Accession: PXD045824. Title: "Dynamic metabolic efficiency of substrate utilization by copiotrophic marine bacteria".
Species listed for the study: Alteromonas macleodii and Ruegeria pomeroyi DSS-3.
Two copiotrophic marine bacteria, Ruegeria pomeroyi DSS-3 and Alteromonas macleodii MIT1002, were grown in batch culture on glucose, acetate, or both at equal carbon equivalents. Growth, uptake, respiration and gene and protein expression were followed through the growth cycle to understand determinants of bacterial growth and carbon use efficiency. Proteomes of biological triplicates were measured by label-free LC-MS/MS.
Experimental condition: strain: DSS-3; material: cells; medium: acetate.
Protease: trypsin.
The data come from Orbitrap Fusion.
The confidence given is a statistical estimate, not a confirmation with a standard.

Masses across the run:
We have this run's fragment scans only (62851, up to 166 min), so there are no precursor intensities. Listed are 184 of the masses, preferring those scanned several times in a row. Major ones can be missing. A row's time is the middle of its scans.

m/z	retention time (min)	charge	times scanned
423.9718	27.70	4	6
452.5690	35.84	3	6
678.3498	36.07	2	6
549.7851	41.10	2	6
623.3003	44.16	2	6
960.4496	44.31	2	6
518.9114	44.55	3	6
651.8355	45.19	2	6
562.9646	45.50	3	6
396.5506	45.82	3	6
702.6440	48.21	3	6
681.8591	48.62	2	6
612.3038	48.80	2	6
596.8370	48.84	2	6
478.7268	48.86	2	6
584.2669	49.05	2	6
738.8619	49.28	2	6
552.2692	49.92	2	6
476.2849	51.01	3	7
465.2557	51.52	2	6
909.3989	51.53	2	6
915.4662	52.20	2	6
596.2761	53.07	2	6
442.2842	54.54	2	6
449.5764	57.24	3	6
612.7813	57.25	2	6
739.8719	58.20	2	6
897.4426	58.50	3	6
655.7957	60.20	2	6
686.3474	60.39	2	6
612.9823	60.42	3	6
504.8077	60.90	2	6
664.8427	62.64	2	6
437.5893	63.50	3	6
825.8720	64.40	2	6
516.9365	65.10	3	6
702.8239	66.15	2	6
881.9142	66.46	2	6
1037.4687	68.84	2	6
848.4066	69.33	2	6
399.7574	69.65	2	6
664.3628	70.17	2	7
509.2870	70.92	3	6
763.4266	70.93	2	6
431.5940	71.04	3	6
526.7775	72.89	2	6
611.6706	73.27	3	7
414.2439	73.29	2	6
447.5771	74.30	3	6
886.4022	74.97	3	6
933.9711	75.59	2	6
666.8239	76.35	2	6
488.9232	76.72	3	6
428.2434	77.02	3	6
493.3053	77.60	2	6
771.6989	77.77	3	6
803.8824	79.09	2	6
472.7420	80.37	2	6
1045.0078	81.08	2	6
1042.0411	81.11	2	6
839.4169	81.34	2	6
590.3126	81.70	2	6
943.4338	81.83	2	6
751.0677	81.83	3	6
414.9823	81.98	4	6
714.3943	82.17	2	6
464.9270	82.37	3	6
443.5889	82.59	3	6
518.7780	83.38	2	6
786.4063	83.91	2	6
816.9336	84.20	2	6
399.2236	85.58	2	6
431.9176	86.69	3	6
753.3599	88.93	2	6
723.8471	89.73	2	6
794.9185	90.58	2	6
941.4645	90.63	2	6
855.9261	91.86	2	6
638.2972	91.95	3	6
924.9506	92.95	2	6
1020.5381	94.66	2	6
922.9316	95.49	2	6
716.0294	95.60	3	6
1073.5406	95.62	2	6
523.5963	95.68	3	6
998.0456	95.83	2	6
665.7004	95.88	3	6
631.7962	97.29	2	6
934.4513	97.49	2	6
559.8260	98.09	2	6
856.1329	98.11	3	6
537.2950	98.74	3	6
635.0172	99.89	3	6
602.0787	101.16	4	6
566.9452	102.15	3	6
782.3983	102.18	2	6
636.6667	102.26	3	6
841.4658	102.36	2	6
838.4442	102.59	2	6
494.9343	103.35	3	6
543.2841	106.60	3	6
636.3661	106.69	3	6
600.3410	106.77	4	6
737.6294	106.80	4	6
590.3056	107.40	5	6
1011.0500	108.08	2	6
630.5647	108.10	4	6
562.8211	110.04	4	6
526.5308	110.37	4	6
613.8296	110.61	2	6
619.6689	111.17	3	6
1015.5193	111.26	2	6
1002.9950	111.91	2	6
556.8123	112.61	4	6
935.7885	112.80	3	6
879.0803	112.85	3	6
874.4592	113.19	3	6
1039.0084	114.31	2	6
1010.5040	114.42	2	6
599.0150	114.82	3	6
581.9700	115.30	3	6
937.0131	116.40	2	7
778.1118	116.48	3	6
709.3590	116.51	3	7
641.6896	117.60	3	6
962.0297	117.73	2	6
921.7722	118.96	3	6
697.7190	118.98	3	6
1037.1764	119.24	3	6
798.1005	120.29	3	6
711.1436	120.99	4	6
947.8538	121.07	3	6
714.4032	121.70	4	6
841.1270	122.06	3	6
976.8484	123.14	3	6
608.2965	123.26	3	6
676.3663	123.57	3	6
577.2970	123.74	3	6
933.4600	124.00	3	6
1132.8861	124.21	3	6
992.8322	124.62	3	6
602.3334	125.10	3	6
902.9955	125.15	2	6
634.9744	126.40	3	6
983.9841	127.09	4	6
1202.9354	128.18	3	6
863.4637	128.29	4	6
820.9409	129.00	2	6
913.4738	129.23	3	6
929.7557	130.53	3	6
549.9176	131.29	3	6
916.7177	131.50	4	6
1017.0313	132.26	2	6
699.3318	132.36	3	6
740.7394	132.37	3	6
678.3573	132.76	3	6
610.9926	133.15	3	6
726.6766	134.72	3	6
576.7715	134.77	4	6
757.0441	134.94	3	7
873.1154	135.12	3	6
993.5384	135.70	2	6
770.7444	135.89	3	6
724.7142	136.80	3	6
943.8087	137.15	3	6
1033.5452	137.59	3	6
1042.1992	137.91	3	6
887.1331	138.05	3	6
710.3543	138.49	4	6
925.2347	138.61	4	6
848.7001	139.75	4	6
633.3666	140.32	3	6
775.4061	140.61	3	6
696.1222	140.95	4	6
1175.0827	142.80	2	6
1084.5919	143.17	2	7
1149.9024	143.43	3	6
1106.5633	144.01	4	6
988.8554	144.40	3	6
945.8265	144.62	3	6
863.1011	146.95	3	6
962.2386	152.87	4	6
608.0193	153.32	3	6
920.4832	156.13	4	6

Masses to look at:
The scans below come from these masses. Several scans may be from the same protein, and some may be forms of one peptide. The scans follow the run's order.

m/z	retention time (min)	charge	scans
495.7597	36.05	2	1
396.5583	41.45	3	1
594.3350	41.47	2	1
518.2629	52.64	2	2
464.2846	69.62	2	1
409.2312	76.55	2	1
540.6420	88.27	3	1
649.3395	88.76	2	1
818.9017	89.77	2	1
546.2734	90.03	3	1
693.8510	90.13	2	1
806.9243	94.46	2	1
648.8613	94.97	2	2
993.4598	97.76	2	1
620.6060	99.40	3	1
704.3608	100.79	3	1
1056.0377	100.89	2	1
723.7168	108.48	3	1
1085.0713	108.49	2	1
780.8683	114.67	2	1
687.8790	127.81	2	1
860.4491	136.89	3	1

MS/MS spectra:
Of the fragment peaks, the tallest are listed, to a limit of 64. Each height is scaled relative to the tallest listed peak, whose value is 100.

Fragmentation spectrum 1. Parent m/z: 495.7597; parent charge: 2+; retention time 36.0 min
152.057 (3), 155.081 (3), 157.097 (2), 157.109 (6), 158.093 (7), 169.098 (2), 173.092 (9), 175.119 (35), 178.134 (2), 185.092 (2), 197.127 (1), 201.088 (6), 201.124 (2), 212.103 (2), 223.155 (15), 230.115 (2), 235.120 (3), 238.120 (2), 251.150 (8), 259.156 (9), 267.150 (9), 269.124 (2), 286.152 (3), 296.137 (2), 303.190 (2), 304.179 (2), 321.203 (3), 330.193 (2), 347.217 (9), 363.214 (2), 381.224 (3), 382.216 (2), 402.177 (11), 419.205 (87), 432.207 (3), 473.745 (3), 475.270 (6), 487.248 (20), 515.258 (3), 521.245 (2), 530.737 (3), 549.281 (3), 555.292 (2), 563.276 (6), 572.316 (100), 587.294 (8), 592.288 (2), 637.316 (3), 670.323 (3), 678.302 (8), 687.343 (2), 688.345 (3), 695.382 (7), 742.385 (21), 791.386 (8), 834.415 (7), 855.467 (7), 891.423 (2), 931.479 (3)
Proposed sequence: RFDPATQR
Conf.: near certain, 99%
From: Transcription-repair-coupling factor (mfd, A0A850LFW6)
Marked peaks:
y1: 175.12
y5: 572.32
y6: 687.34
y7: 834.42
b2: 304.18
b3: 419.21
b5: 587.29
b6: 688.35
y1-H2O: 157.11
y1-NH3: 158.09
y2-NH3: 286.15
y5-NH3: 555.29
b3-NH3: 402.18
precursor-NH3++: 487.25
AT-H2O internal: 155.08
PA internal: 169.10
AT internal: 173.09
TQ-H2O internal: 212.10
TQ internal: 230.12

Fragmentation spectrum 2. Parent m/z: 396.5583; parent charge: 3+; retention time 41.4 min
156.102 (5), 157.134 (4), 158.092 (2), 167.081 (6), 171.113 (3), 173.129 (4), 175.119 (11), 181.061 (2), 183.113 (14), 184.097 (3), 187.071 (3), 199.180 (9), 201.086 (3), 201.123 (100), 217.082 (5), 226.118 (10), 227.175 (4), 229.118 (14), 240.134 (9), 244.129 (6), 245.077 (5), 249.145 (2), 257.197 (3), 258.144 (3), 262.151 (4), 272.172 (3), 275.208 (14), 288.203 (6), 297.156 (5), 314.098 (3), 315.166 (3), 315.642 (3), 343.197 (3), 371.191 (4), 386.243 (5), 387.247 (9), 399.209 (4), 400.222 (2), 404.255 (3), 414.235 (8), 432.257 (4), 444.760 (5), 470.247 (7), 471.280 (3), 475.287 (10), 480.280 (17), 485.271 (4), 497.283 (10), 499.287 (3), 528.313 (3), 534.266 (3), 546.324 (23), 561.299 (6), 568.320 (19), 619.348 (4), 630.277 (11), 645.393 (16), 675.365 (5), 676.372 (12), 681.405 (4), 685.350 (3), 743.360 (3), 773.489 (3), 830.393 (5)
Proposed sequence: DLADKVAAEKK
Conf.: near certain, 99%
From: Transcription-repair-coupling factor (mfd, A0A850LFW6)
Marked peaks:
y2: 275.21
y3: 404.26
y4: 475.29
y5: 546.32
y6: 645.39
y7: 773.49
y7++: 387.25
y8++: 444.76
y9++: 480.28
b2: 229.12
y2-H2O: 257.20
y3-H2O: 386.24
y5-H2O: 528.31
a2: 201.12
VA internal: 171.11
AD internal: 187.07
AE internal: 201.09
EK-H2O internal: 240.13
DK internal: 244.13
EK internal: 258.14
ADK internal: 315.17
DKV internal: 343.20
VAAE internal: 371.19
AAEK internal: 400.22
ADKV internal: 414.24
Likely co-fragmented peptide: LDESLC(+57.02)AHSR [z=3] - y1 175.12, y2 262.15, y3 399.21, y4 470.25, y5 630.28, y6 743.36, y7 830.39

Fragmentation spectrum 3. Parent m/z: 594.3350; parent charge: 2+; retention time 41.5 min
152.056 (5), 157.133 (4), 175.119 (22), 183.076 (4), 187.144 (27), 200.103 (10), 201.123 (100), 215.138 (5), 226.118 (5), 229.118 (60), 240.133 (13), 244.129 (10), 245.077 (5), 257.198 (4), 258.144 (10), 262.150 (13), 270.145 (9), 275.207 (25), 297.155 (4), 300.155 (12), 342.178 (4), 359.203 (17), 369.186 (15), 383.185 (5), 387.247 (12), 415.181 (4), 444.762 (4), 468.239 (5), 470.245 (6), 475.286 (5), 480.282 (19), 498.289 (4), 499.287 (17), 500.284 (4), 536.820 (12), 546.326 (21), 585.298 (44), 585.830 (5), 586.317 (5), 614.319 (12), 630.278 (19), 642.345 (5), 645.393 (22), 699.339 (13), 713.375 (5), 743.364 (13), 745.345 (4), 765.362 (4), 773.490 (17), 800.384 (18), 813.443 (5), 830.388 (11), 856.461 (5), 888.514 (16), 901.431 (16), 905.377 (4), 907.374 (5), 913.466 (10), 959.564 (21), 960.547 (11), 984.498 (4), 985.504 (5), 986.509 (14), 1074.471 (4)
The same neutral mass as scan 2, at another charge and at about the same time. The peaks in common include scan 2's y2, y4, y5, y6, y7, y7++, y8++ and y9++.
Proposed sequence: DLADKVAAEKK
Conf.: near certain, 99%
From: Transcription-repair-coupling factor (mfd, A0A850LFW6)
Marked peaks:
y2: 275.21
y4: 475.29
y5: 546.33
y6: 645.39
y7: 773.49
y7++: 387.25
y8: 888.51
y8++: 444.76
y9: 959.56
y9++: 480.28
y10++: 536.82
b2: 229.12
b3: 300.16
b4: 415.18
b6: 642.35
b7: 713.38
b9: 913.47
y2-H2O: 257.20
a2: 201.12
precursor-NH3++: 585.83
EK-H2O internal: 240.13
DK internal: 244.13
EK internal: 258.14
Likely co-fragmented peptide: SSLTTNPEPSR [z=2] - y1 175.12, y2 262.15, y3 359.20, y5 585.30, y6 699.34, y7 800.38, b8 830.39, y8 901.43

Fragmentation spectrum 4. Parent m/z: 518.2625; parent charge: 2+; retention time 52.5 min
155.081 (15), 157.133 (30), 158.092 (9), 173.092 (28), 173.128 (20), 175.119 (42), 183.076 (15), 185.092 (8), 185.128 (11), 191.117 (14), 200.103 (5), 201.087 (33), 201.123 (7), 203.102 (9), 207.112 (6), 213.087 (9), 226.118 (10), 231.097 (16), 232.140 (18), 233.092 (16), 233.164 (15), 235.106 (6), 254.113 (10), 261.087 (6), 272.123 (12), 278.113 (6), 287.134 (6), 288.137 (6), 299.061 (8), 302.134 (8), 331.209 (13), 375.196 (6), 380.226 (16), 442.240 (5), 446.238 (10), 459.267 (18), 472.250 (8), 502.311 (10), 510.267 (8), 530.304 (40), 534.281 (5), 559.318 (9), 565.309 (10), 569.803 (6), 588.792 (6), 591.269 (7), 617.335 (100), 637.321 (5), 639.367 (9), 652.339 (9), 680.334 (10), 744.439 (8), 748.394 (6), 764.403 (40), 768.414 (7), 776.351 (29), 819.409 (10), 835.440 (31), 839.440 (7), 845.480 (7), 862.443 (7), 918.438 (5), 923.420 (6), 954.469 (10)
Proposed sequence: EAAFSAQVGR
Conf.: near certain, 99%
From: Transcription-repair-coupling factor (mfd, A0A850LFW6)
Marked peaks:
y1: 175.12
y2: 232.14
y3: 331.21
y4: 459.27
y5: 530.30
y6: 617.34
y7: 764.40
y8: 835.44
b2: 201.09
b3: 272.12
y1-NH3: 158.09
y4-NH3: 442.24
b2-H2O: 183.08
b3-H2O: 254.11
a2: 173.09
AQ internal: 200.10
FS-CO internal: 207.11
FS internal: 235.11
SAQ internal: 287.13

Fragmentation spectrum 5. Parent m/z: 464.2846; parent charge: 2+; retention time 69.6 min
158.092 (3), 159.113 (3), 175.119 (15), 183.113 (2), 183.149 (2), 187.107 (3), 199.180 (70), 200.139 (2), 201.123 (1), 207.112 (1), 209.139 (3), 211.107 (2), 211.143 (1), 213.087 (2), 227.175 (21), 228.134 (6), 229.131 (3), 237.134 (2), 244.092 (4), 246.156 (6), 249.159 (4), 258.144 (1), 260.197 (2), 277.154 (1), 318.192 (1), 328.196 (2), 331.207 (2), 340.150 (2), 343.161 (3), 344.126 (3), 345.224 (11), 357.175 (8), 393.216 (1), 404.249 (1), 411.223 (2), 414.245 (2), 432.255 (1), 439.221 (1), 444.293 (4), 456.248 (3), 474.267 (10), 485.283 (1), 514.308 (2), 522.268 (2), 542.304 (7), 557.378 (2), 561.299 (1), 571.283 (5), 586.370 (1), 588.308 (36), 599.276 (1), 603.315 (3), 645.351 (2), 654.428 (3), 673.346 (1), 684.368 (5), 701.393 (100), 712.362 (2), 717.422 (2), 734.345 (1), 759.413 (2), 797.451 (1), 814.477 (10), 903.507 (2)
Proposed sequence: LILNEVAR
Conf.: near certain, 99%
From: Transcription-repair-coupling factor (mfd, A0A850LFW6)
Marked peaks:
y1: 175.12
y2: 246.16
y3: 345.22
y4: 474.27
y5: 588.31
y6: 701.39
y7: 814.48
b2: 227.18
y1-NH3: 158.09
y2-NH3: 229.13
y3-NH3: 328.20
y5-NH3: 571.28
y6-NH3: 684.37
y7-NH3: 797.45
a2: 199.18
LN-CO internal: 200.14
LN internal: 228.13
NE internal: 244.09
NEV internal: 343.16
LNE internal: 357.18
Likely co-fragmented peptide: HVVGEPDPLIVGR [z=3] - b2 237.13, y3 331.21, y4 444.29, b5 522.27, y5 557.38, y6 654.43, b7 734.35

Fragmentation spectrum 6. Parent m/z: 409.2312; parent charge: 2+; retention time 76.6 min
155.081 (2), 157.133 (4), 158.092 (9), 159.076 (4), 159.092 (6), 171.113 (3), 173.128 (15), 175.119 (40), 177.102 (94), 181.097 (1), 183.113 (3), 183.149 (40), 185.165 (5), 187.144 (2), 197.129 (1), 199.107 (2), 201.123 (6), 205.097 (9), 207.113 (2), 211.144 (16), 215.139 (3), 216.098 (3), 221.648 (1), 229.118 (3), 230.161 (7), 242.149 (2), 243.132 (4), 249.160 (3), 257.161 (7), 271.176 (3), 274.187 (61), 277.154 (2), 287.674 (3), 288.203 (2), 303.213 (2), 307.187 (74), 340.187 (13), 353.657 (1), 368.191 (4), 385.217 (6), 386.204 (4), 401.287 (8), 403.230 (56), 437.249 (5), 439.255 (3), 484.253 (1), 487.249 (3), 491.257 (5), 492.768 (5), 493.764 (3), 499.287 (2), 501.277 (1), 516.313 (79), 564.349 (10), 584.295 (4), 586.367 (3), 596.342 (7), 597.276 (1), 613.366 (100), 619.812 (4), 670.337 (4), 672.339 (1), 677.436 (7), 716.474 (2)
Proposed sequence: GFPLEVR
Conf.: near certain, 99%
From: Transcription-repair-coupling factor (mfd, A0A850LFW6)
Marked peaks:
y1: 175.12
y2: 274.19
y3: 403.23
y4: 516.31
y5: 613.37
y5++: 307.19
b2: 205.10
y1-NH3: 158.09
y2-NH3: 257.16
y3-H2O: 385.22
y3-NH3: 386.20
y4-NH3: 499.29
y5-NH3: 596.34
a2: 177.10
PL-CO internal: 183.15
EV-CO internal: 201.12
PL internal: 211.14
LE-CO internal: 215.14
EV internal: 229.12
LE internal: 243.13
PLE internal: 340.19
PLEV internal: 439.26

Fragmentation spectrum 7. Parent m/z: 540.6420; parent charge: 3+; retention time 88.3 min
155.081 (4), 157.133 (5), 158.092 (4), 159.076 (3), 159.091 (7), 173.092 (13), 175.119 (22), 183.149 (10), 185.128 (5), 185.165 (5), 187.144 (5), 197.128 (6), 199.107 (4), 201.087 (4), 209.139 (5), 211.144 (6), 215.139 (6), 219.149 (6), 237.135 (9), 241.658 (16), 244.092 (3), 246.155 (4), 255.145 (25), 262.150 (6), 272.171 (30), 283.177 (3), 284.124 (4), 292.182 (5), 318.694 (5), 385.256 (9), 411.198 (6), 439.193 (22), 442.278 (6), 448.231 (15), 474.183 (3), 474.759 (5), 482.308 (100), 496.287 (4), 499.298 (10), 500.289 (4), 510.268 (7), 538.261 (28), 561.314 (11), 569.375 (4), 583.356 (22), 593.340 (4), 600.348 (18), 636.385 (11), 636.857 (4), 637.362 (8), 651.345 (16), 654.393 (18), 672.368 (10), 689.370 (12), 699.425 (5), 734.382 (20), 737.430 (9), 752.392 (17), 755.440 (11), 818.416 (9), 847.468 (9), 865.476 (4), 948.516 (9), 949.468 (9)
Proposed sequence: SDVHVLTLTATPIPR
Conf.: near certain, 99%
From: Transcription-repair-coupling factor (mfd, A0A850LFW6)
Marked peaks:
y1: 175.12
y2: 272.17
y3: 385.26
y4: 482.31
y4++: 241.66
y5: 583.36
y5++: 292.18
y6: 654.39
y7: 755.44
b4: 439.19
b5: 538.26
b6: 651.35
b7: 752.39
b8: 865.48
y1-NH3: 158.09
y2-NH3: 255.15
y5-H2O++: 283.18
y6-H2O: 636.39
y6-NH3: 637.36
y6-H2O++: 318.69
y7-H2O: 737.43
b3-H2O: 284.12
b7-H2O: 734.38
b8-H2O: 847.47
b9-H2O: 948.52
b9-H2O++: 474.76
a4: 411.20
a5: 510.27
TA-H2O internal: 155.08
TA internal: 173.09
PI-CO internal: 183.15
LT-CO internal: 187.14
LT-H2O internal: 197.13
TP internal: 199.11
VH-CO internal: 209.14
PI internal: 211.14
LT internal: 215.14
VH internal: 237.14

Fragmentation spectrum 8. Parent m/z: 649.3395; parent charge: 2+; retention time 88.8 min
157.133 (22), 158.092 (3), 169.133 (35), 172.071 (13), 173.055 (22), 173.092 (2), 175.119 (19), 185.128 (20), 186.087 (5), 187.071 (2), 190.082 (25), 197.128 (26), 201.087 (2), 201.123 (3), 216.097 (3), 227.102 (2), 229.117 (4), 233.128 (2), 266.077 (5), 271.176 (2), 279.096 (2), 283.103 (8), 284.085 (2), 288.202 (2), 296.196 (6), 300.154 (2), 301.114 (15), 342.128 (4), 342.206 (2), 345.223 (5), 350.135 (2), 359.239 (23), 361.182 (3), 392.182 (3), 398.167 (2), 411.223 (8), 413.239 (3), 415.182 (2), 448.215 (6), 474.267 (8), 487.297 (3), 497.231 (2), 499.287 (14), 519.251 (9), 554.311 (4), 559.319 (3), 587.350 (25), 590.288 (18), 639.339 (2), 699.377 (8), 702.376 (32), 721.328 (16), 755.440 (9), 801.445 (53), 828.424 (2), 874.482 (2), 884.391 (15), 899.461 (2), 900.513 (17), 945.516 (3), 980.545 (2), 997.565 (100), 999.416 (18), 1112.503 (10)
Proposed sequence: DGQPVVDIDALR
Conf.: near certain, 99%
From: NADH-quinone oxidoreductase subunit N (nuoN, Q5LPT6)
Marked peaks:
y1: 175.12
y2: 288.20
y3: 359.24
y4: 474.27
y5: 587.35
y6: 702.38
y7: 801.45
y8: 900.51
y9: 997.57
y9++: 499.29
b2: 173.06
b3: 301.11
b4: 398.17
b5: 497.23
y1-NH3: 158.09
y2-NH3: 271.18
y9-NH3: 980.55
y10-H2O++: 554.31
b3-H2O: 283.10
b3-NH3: 284.09
PV-CO internal: 169.13
GQ internal: 186.09
DA internal: 187.07
PV internal: 197.13
DI-CO internal: 201.12
DI internal: 229.12
PVV internal: 296.20
IDA internal: 300.15
PVVD internal: 411.22
DIDA internal: 415.18
Likely co-fragmented peptide: ALLDYMAASGER [z=2] - b2 185.13, y3 361.18, b4 413.24, y4 448.22, y5 519.25, y6 590.29, y7 721.33, y8 884.39, y9 999.42, y10 1112.50

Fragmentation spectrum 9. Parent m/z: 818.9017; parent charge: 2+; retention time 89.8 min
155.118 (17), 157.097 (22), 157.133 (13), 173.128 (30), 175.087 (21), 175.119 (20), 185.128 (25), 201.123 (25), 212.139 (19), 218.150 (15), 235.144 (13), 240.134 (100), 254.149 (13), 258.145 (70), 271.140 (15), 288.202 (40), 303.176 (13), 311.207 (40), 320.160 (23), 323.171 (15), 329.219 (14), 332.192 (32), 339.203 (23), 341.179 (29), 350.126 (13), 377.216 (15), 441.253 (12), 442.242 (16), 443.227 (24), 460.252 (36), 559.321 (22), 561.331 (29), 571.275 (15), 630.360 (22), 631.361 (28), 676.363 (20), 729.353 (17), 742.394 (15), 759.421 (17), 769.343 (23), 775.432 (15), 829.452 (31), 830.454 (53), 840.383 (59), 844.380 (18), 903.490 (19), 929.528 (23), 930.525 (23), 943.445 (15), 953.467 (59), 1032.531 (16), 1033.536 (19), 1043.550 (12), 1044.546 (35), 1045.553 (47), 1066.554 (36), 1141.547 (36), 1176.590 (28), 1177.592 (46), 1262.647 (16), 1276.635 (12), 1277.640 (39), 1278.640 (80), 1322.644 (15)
Proposed sequence: MADGPVLIASYSEGAR
Conf.: very likely, 90%
From: Transcription-repair-coupling factor (mfd, A0A850LFW6)
Marked peaks:
y1: 175.12
y3: 303.18
y7: 769.34
y8: 840.38
y9: 953.47
y10: 1066.55
a2: 175.09

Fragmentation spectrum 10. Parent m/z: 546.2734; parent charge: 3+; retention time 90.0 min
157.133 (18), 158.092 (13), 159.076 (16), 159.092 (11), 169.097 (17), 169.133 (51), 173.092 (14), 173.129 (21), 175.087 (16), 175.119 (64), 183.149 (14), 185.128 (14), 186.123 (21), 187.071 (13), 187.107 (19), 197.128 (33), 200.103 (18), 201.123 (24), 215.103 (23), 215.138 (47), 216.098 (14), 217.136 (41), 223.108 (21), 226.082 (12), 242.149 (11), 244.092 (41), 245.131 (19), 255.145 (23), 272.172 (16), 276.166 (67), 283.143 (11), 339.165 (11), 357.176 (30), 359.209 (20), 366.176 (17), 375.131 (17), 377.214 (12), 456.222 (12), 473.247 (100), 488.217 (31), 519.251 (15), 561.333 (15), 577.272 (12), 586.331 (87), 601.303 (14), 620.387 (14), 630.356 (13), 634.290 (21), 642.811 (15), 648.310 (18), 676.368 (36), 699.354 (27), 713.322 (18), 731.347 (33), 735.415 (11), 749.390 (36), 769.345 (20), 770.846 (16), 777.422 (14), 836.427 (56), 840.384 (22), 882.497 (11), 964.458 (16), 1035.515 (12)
Proposed sequence: LMNEIAQSYLNSPR selected as M+1
Conf.: very likely, 90%
From: RNA helicase (SPO2478, V5UYF4)
Marked peaks:
y1: 175.12
y2: 272.17
y3: 359.21
y4: 473.25
y5: 586.33
y6: 749.39
y7: 836.43
y9: 1035.52
b2: 245.13
b4: 488.22
b5: 601.30
y1-NH3: 158.09
y2-NH3: 255.15
y4-NH3: 456.22
a2: 217.14
NEI-H2O internal: 339.17
NEI internal: 357.18
MNE internal: 375.13

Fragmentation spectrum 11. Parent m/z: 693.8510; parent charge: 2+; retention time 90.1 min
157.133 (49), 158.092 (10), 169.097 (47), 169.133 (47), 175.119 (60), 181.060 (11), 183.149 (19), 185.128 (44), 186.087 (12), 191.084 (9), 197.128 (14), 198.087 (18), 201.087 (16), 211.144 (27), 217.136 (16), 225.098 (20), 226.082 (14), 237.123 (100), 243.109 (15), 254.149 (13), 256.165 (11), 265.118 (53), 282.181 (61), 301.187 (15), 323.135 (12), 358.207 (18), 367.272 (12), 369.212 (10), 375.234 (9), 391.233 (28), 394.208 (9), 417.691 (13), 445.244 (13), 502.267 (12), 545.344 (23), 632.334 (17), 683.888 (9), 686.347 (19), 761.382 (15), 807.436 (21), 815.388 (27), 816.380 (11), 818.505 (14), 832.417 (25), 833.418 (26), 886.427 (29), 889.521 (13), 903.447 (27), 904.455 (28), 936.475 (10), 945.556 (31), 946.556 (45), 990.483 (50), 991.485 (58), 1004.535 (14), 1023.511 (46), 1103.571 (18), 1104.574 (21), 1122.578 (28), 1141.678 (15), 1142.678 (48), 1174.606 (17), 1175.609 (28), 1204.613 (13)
Proposed sequence: TYVSEFDAVTVR
Conf.: near certain, 99%
From: Transcription-repair-coupling factor (mfd, A0A850LFW6)
Marked peaks:
y1: 175.12
y3: 375.23
y5: 545.34
y7: 807.44
y8: 936.48
y9: 1023.51
y10: 1122.58
b2: 265.12
y1-NH3: 158.09
y3-NH3: 358.21
y10-H2O: 1104.57
a2: 237.12

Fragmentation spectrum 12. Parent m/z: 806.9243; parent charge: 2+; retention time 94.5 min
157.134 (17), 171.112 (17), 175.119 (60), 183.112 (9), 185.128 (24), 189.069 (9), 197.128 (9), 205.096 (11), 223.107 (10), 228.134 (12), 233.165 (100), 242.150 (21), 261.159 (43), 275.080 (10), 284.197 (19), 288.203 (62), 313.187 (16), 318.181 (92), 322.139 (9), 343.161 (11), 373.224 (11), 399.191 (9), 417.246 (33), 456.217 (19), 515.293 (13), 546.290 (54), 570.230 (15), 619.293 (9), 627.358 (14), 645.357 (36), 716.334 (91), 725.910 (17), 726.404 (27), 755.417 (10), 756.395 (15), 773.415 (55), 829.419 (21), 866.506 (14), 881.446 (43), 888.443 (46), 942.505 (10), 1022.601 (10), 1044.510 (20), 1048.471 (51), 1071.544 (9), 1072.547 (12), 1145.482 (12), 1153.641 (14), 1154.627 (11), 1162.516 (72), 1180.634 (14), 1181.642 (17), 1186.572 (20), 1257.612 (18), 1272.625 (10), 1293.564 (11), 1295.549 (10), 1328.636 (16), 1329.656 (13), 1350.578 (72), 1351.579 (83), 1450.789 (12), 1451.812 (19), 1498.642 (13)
Proposed sequence: LGIAADELLPYGHDK selected as M+1
Conf.: very likely, 90%
From: Formate--tetrahydrofolate ligase (fhs1, Q5LNV0)
Marked peaks:
y4: 456.22
y6: 716.33
y7: 829.42
y8: 942.51
y9: 1071.54
y10: 1186.57
y11: 1257.61
y12: 1328.64
b2: 171.11
b3: 284.20
y9 iso1: 1072.55
Likely co-fragmented peptide: IFGMNC(+57.02)DQVEEIR [z=2] - y1 175.12, b2 261.16, y2 288.20, b3 318.18, y3 417.25, y4 546.29, y5 645.36, y6 773.42, y7 888.44, y8 1048.47, y9 1162.52, y11 1350.58

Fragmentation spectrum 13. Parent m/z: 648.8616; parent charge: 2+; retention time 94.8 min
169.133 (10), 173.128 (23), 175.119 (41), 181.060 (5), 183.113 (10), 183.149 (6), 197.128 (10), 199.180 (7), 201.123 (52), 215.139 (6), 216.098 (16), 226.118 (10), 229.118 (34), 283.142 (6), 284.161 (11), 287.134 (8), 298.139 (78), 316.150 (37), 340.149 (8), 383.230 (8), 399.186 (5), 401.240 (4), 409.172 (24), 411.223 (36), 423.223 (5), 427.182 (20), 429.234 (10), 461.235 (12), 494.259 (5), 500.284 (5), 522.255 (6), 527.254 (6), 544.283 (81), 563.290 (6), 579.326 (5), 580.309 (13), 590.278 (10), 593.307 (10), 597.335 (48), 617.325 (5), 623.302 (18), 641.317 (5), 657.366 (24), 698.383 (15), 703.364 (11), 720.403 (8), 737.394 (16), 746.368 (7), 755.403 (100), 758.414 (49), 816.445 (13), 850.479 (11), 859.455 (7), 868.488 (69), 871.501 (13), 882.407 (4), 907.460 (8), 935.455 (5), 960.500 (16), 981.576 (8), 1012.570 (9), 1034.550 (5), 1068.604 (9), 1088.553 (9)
Proposed sequence: DLSIIGTPPIDR
Conf.: near certain, 99%
From: Transcription-repair-coupling factor (mfd, A0A850LFW6)
Marked peaks:
y1: 175.12
y4: 500.28
y5: 597.34
y6: 698.38
y7: 755.40
y8: 868.49
y9: 981.58
y10: 1068.60
b2: 229.12
b3: 316.15
b4: 429.23
y5-H2O: 579.33
y5-NH3: 580.31
y7-H2O: 737.39
y8-H2O: 850.48
b3-H2O: 298.14
b4-H2O: 411.22
a2: 201.12
a4: 401.24
PPID internal: 423.22

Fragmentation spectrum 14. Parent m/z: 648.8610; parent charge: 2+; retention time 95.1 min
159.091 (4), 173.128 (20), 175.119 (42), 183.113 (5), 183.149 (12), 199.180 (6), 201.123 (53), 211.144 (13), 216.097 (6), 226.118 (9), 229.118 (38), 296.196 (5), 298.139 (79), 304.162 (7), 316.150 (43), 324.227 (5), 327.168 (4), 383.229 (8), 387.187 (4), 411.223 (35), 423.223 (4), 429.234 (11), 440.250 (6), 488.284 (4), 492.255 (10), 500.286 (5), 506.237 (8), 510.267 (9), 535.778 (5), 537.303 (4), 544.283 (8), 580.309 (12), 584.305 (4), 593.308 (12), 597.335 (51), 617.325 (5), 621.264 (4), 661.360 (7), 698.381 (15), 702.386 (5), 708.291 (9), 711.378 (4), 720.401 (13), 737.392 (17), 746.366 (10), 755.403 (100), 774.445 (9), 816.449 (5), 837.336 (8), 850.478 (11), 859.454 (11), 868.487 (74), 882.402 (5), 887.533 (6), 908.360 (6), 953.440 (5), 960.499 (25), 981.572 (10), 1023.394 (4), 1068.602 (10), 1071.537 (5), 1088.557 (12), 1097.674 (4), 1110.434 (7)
The same precursor as scan 13 and at about the same time. The peaks in common include that scan's y1, y4, y5, y6, y7, y8, y9 and y10.
Proposed sequence: DLSIIGTPPIDR
Conf.: near certain, 99%
From: Transcription-repair-coupling factor (mfd, A0A850LFW6)
Marked peaks:
y1: 175.12
y4: 500.29
y5: 597.34
y6: 698.38
y7: 755.40
y8: 868.49
y9: 981.57
y10: 1068.60
b2: 229.12
b3: 316.15
b4: 429.23
y5-NH3: 580.31
y7-H2O: 737.39
y8-H2O: 850.48
b3-H2O: 298.14
b4-H2O: 411.22
a2: 201.12
PI-CO internal: 183.15
PI internal: 211.14
PPID internal: 423.22

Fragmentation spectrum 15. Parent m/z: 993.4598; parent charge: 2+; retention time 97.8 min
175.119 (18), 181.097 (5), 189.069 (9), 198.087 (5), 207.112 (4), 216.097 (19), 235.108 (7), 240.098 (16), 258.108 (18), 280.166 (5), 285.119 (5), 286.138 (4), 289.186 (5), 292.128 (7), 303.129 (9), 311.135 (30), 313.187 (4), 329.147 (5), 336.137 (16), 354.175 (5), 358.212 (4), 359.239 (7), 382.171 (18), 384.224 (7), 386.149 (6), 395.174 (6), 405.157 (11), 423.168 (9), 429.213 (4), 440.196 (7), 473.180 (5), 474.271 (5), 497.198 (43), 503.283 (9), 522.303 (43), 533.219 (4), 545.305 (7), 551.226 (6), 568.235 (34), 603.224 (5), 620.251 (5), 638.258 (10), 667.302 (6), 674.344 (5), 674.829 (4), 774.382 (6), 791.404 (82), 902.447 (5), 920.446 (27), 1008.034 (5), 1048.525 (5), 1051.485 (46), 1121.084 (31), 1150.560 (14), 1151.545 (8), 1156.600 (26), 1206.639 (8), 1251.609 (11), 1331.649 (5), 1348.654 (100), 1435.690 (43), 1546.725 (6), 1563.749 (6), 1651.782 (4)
Proposed sequence: MGFSQSPTVMEPGDYAIR
Conf.: near certain, 99%
From: Transcription-repair-coupling factor (mfd, A0A850LFW6)
Marked peaks:
y1: 175.12
y3: 359.24
y4: 522.30
y7: 791.40
y8: 920.45
y9: 1051.49
y10: 1150.56
y11: 1251.61
y12: 1348.65
y12++: 674.83
y13: 1435.69
y14: 1563.75
b2: 189.07
b3: 336.14
b4: 423.17
b5: 551.23
b6: 638.26
y7-NH3: 774.38
y14-NH3: 1546.73
b4-H2O: 405.16
b5-H2O: 533.22
b6-H2O: 620.25
a4: 395.17
SQ-H2O internal: 198.09
FS-CO internal: 207.11
SQ internal: 216.10
FS internal: 235.11
SQS-H2O internal: 285.12
SPT internal: 286.14
GFS internal: 292.13
SQS internal: 303.13
PTVM internal: 429.21

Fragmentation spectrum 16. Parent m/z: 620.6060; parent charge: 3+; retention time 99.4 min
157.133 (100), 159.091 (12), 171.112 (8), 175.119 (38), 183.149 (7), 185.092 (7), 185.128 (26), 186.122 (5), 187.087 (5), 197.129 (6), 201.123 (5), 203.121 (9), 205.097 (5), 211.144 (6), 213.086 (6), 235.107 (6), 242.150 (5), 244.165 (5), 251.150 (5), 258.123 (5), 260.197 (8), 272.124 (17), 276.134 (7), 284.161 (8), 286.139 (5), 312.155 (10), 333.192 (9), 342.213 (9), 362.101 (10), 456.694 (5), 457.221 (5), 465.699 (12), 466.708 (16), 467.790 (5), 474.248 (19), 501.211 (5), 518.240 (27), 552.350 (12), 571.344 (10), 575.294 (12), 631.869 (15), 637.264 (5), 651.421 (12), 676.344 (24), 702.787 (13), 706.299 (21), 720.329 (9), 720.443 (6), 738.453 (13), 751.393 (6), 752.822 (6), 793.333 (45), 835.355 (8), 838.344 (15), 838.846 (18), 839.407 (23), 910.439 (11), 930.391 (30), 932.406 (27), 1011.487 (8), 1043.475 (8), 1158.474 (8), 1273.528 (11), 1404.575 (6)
Proposed sequence: AIGDVMDDLHSGMPMDR
Conf.: near certain, 99%
From: Transcription-repair-coupling factor (mfd, A0A850LFW6)
Marked peaks:
y1: 175.12
y4: 518.24
y6: 706.30
y7: 793.33
y8: 930.39
y8++: 465.70
y9: 1043.48
y11: 1273.53
y11++: 637.26
y12: 1404.58
y12++: 702.79
y15++: 838.34
b2: 185.13
b3: 242.15
y4-NH3: 501.21
y8-H2O++: 456.69
a2: 157.13
IG internal: 171.11
LH internal: 251.15
GDV internal: 272.12
IGD internal: 286.14
MDD internal: 362.10
y15++ iso1: 838.85
Likely co-fragmented peptide: KGGVPLVSLTAYTTPMAR [z=3] - b2 186.12, b4 342.21, y4 474.25, b6 552.35, y5 575.29, b7 651.42, y6 676.34, b8 738.45, y7 839.41, y8 910.44, y9 1011.49

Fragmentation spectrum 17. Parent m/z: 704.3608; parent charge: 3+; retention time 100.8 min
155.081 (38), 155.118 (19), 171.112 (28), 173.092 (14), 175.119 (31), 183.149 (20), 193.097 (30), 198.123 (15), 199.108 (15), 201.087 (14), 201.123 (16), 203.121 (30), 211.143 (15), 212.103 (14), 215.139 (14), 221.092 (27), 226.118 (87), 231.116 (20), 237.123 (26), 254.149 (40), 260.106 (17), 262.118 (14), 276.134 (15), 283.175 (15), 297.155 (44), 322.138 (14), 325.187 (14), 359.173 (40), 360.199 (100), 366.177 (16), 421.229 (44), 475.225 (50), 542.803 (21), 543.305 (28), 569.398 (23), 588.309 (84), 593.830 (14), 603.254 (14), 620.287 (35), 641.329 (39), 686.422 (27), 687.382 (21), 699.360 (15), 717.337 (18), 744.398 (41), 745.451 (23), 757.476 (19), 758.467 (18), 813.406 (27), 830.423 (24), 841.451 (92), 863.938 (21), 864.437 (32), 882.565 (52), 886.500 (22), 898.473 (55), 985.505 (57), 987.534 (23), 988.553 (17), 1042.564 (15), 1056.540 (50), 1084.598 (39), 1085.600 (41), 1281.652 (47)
Proposed sequence: VMQFNPLPQASGPGVIDAGGR
Conf.: near certain, 99%
From: Transcription-repair-coupling factor (mfd, A0A850LFW6)
Marked peaks:
y1: 175.12
y4: 360.20
y5: 475.23
y6: 588.31
y7: 687.38
y8: 744.40
y9: 841.45
y9++: 421.23
y10: 898.47
y11: 985.51
y12: 1056.54
y14: 1281.65
y14++: 641.33
b2: 231.12
b3: 359.17
b5: 620.29
b6: 717.34
b7: 830.42
b5-NH3: 603.25
a2: 203.12
GP internal: 155.08
PL-CO internal: 183.15
PQ-CO internal: 198.12
PL internal: 211.14
NP internal: 212.10
PQ internal: 226.12
PGV internal: 254.15
MQ internal: 260.11
FN internal: 262.12
QF internal: 276.13
PQA internal: 297.16
NPL internal: 325.19

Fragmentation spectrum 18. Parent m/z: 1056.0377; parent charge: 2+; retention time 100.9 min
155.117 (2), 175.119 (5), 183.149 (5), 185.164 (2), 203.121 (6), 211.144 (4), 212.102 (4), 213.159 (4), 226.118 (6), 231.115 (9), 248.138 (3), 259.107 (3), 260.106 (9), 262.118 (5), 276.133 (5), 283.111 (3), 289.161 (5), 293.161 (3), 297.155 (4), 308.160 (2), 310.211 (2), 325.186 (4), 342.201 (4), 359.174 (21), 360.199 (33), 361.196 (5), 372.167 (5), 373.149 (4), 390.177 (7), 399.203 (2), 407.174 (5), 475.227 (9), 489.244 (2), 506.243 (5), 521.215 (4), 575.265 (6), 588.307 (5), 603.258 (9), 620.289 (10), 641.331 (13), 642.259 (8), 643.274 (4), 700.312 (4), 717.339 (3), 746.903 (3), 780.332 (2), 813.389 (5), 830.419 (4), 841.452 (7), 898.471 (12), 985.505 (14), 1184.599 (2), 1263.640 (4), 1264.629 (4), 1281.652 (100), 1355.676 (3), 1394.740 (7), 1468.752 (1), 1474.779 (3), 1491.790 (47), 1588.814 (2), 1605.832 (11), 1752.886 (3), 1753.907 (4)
The same neutral mass as scan 17, at another charge and at about the same time. Shared peaks include that scan's y4, y5, y6, y9, y10, y11, y14 and y14++.
Proposed sequence: VMQFNPLPQASGPGVIDAGGR
Conf.: near certain, 99%
From: Transcription-repair-coupling factor (mfd, A0A850LFW6)
Marked peaks:
y1: 175.12
y3: 289.16
y4: 360.20
y5: 475.23
y6: 588.31
y9: 841.45
y10: 898.47
y11: 985.51
y13: 1184.60
y14: 1281.65
y14++: 641.33
y15: 1394.74
y16: 1491.79
y17: 1605.83
y18: 1752.89
b2: 231.12
b3: 359.17
b4: 506.24
b5: 620.29
b6: 717.34
b7: 830.42
y14-H2O: 1263.64
y14-NH3: 1264.63
y17-NH3: 1588.81
b5-NH3: 603.26
b6-NH3: 700.31
b7-NH3: 813.39
a2: 203.12
PL-CO internal: 183.15
VI-CO internal: 185.16
PL internal: 211.14
NP internal: 212.10
VI internal: 213.16
PQ internal: 226.12
QF-CO internal: 248.14
MQ internal: 260.11
FN internal: 262.12
QF internal: 276.13
PQA internal: 297.16
NPL internal: 325.19
QFN internal: 390.18
MQF internal: 407.17
MQFN internal: 521.22

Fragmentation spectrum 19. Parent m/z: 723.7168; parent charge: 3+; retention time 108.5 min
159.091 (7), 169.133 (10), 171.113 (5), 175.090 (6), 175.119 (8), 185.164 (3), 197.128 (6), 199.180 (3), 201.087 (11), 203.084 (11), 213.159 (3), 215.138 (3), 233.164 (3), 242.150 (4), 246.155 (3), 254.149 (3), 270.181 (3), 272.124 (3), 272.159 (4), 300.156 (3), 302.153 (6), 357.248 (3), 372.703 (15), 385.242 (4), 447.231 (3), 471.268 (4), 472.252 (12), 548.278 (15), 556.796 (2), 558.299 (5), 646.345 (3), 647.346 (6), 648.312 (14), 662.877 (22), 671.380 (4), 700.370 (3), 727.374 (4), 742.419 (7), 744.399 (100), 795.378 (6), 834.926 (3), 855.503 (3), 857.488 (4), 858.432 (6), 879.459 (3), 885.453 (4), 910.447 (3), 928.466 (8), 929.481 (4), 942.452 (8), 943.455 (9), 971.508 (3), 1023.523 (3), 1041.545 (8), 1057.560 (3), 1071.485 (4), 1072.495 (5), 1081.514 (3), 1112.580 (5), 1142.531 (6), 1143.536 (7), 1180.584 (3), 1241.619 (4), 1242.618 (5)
Proposed sequence: LTGLIEDEGLAEAIPVTNGTR
Conf.: near certain, 99%
From: Transcription-repair-coupling factor (mfd, A0A850LFW6)
Marked peaks:
y1: 175.12
y4: 447.23
y5: 548.28
y6: 647.35
y7: 744.40
y7++: 372.70
y8: 857.49
y10: 1057.56
b2: 215.14
b3: 272.16
b4: 385.24
b9: 928.47
b10: 1041.55
b11: 1112.58
b12: 1241.62
y7-NH3: 727.37
b2-H2O: 197.13
b3-H2O: 254.15
b9-H2O: 910.45
a4: 357.25
GL internal: 171.11
AE internal: 201.09
GLA internal: 242.15
AEA internal: 272.12
EGL internal: 300.16
b12 iso1: 1242.62
Likely co-fragmented peptide: AMVAEFFPGMTSR [z=2] - b2 203.08, b3 302.15, y6 648.31, y7 795.38, y8 942.45, y9 1071.49, y10 1142.53

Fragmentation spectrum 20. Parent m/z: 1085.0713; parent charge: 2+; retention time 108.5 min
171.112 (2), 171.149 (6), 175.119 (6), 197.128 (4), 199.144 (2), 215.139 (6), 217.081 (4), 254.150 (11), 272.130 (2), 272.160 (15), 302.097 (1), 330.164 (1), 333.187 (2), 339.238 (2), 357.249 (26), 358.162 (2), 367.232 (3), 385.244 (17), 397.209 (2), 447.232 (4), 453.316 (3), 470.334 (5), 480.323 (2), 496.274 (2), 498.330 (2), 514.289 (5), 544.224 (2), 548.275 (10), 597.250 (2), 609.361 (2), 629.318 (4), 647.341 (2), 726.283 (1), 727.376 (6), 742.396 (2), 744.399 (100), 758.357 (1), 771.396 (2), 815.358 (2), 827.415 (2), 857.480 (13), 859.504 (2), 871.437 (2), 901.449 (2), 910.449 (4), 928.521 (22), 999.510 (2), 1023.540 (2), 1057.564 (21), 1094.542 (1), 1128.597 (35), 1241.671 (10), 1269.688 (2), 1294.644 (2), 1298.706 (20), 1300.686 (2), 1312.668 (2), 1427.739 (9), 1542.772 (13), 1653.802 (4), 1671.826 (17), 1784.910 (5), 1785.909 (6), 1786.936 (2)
The same neutral mass as scan 19, in a different charge state and at about the same time. The peaks in common include that scan's b4, y1, y4, y5, y6, y7, y8 and y10.
Proposed sequence: LTGLIEDEGLAEAIPVTNGTR
Conf.: near certain, 99%
From: Transcription-repair-coupling factor (mfd, A0A850LFW6)
Marked peaks:
y1: 175.12
y3: 333.19
y4: 447.23
y5: 548.28
y6: 647.34
y7: 744.40
y8: 857.48
y9: 928.52
y10: 1057.56
y11: 1128.60
y12: 1241.67
y13: 1298.71
y14: 1427.74
y15: 1542.77
y16: 1671.83
y17: 1784.91
b2: 215.14
b3: 272.16
b4: 385.24
b5: 498.33
b7: 742.40
b8: 871.44
b13: 1312.67
y7-NH3: 727.38
y16-H2O: 1653.80
y16-H2O++: 827.42
b2-H2O: 197.13
b3-H2O: 254.15
b4-H2O: 367.23
b5-H2O: 480.32
b6-H2O: 609.36
b9-H2O: 910.45
b10-H2O: 1023.54
b13-H2O: 1294.64
a4: 357.25
a5: 470.33
GL internal: 171.11
DEG internal: 302.10
IED internal: 358.16
y17 iso1: 1785.91

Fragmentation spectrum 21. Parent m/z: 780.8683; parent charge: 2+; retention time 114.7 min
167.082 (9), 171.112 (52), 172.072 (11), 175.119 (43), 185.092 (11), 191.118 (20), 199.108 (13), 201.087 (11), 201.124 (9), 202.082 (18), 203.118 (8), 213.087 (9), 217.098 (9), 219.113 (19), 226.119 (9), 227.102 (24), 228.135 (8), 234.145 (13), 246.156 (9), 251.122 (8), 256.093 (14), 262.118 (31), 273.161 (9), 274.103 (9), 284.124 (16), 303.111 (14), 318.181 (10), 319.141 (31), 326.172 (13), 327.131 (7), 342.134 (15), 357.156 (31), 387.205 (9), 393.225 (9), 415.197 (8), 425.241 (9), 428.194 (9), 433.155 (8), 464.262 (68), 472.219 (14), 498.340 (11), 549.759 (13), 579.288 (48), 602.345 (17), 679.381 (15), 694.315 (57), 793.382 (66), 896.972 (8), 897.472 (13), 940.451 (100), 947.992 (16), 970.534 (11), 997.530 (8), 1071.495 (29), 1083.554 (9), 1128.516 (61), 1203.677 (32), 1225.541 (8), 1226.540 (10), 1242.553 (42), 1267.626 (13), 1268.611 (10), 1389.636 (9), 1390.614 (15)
Proposed sequence: VAFNGMFVDDAFAR selected as M+1
Conf.: near certain, 99%
From: NADH-quinone oxidoreductase subunit N (nuoN, Q5LPT6)
Marked peaks:
y1: 175.12
y2: 246.16
y3: 393.23
y4: 464.26
y5: 579.29
y6: 694.32
y7: 793.38
y8: 940.45
y9: 1071.50
y10: 1128.52
y11: 1242.55
y12: 1389.64
b2: 171.11
b3: 318.18
y11-NH3: 1225.54
b4-NH3: 415.20
b5-NH3: 472.22
NG internal: 172.07
AF-CO internal: 191.12
AF internal: 219.11
FN internal: 262.12
NGM internal: 303.11
FNG internal: 319.14
y11-NH3 iso1: 1226.54

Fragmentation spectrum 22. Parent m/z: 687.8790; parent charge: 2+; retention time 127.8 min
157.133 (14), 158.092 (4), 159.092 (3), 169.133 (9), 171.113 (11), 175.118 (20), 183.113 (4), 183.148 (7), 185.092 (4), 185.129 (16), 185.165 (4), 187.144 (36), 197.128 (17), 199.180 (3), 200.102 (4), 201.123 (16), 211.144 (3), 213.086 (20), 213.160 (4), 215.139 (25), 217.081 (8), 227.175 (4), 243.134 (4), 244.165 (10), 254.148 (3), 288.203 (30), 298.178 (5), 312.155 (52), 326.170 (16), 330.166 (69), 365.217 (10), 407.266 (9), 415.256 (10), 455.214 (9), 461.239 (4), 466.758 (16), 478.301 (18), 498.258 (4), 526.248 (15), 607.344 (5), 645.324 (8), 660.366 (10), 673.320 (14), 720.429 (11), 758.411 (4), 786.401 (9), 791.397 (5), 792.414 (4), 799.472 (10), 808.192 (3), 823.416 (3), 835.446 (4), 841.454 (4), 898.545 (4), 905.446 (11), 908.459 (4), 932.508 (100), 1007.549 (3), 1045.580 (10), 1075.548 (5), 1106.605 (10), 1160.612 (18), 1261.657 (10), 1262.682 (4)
Proposed sequence: ITDLPDIEAFLK
Conf.: near certain, 99%
From: Transcription-repair-coupling factor (mfd, A0A850LFW6)
Marked peaks:
y3: 407.27
y4: 478.30
y5: 607.34
y6: 720.43
y8: 932.51
y8++: 466.76
y10: 1160.61
y11: 1261.66
b2: 215.14
b3: 330.17
b2-H2O: 197.13
b3-H2O: 312.16
a2: 187.14
LP-CO internal: 183.15
PD-CO internal: 185.09
LP internal: 211.14
PD internal: 213.09
TD internal: 217.08
IE internal: 243.13
DLP internal: 326.17
PDIE internal: 455.21
IEAF internal: 461.24
PDIEA internal: 526.25
PDIEAF internal: 673.32

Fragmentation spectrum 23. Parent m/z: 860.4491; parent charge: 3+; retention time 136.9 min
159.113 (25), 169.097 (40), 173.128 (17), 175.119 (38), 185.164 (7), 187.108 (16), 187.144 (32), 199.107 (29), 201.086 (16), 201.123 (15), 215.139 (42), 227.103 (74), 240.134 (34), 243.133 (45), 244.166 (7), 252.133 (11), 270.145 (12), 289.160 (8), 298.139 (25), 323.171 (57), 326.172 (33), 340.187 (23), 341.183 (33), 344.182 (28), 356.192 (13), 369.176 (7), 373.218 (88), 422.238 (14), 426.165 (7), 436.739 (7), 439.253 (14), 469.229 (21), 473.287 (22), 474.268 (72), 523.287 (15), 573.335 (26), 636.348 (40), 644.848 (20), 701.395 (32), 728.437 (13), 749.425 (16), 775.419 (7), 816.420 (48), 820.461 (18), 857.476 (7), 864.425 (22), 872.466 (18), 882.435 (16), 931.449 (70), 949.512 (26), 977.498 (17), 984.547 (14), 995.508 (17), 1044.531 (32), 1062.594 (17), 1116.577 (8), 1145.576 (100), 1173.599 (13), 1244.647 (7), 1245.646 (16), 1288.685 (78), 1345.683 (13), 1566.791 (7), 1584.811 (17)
Proposed sequence: LETLFDYLPAATVTLDDQVTPTR
Conf.: near certain, 99%
From: Transcription-repair-coupling factor (mfd, A0A850LFW6)
Marked peaks:
y1: 175.12
y3: 373.22
y4: 474.27
y5: 573.34
y6: 701.40
y7: 816.42
y8: 931.45
y9: 1044.53
y10: 1145.58
y11: 1244.65
y12: 1345.68
y15: 1584.81
b2: 243.13
b3: 344.18
b8: 995.51
y3-NH3: 356.19
b3-H2O: 326.17
b4-H2O: 439.25
b8-H2O: 977.50
a2: 215.14
PA internal: 169.10
TV-CO internal: 173.13
TP internal: 199.11
TV internal: 201.12
PAA internal: 240.13
PAAT internal: 341.18
FDY internal: 426.17

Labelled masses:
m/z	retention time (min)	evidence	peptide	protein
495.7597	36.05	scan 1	RFDPATQR	mfd
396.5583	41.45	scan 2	DLADKVAAEKK	mfd
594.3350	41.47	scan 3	DLADKVAAEKK	mfd
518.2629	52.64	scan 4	EAAFSAQVGR	mfd
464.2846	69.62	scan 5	LILNEVAR	mfd
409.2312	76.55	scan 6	GFPLEVR	mfd
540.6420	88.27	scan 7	SDVHVLTLTATPIPR	mfd
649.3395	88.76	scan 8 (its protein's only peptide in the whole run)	DGQPVVDIDALR	nuoN (rests on one peptide)
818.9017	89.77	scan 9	MADGPVLIASYSEGAR	mfd
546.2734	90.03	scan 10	LMNEIAQSYLNSPR selected as M+1	RNA helicase (V5UYF4)
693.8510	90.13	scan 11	TYVSEFDAVTVR	mfd
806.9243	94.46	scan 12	LGIAADELLPYGHDK selected as M+1	fhs1
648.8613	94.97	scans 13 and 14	DLSIIGTPPIDR	mfd
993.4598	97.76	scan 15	MGFSQSPTVMEPGDYAIR	mfd
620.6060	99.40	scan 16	AIGDVMDDLHSGMPMDR	mfd
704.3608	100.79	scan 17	VMQFNPLPQASGPGVIDAGGR	mfd
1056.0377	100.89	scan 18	VMQFNPLPQASGPGVIDAGGR	mfd
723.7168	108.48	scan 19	LTGLIEDEGLAEAIPVTNGTR	mfd
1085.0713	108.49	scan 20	LTGLIEDEGLAEAIPVTNGTR	mfd
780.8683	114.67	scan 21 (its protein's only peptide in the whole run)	VAFNGMFVDDAFAR selected as M+1	nuoN (rests on one peptide)
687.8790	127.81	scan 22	ITDLPDIEAFLK	mfd
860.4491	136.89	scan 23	LETLFDYLPAATVTLDDQVTPTR	mfd

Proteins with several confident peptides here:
- Scans 1, 2, 3, 4, 5, 6, 7, 9, 11, 13, 14, 15, 16, 17, 18, 19, 20, 22 and 23: 15 peptides of Transcription-repair-coupling factor (mfd, A0A850LFW6). These scans cover residues 20-27, 118-127, 141-158, 187-194, 261-283, 335-355, 383-398, 401-421, 604-620, 671-677, 743-757, 768-779, 784-795, 815-826 and 1137-1147 of its 1150 residues.
- Scans 8 and 21: 2 peptides of NADH-quinone oxidoreductase subunit N (nuoN, Q5LPT6). These scans cover residues 62-75 and 348-359 of its 480 residues.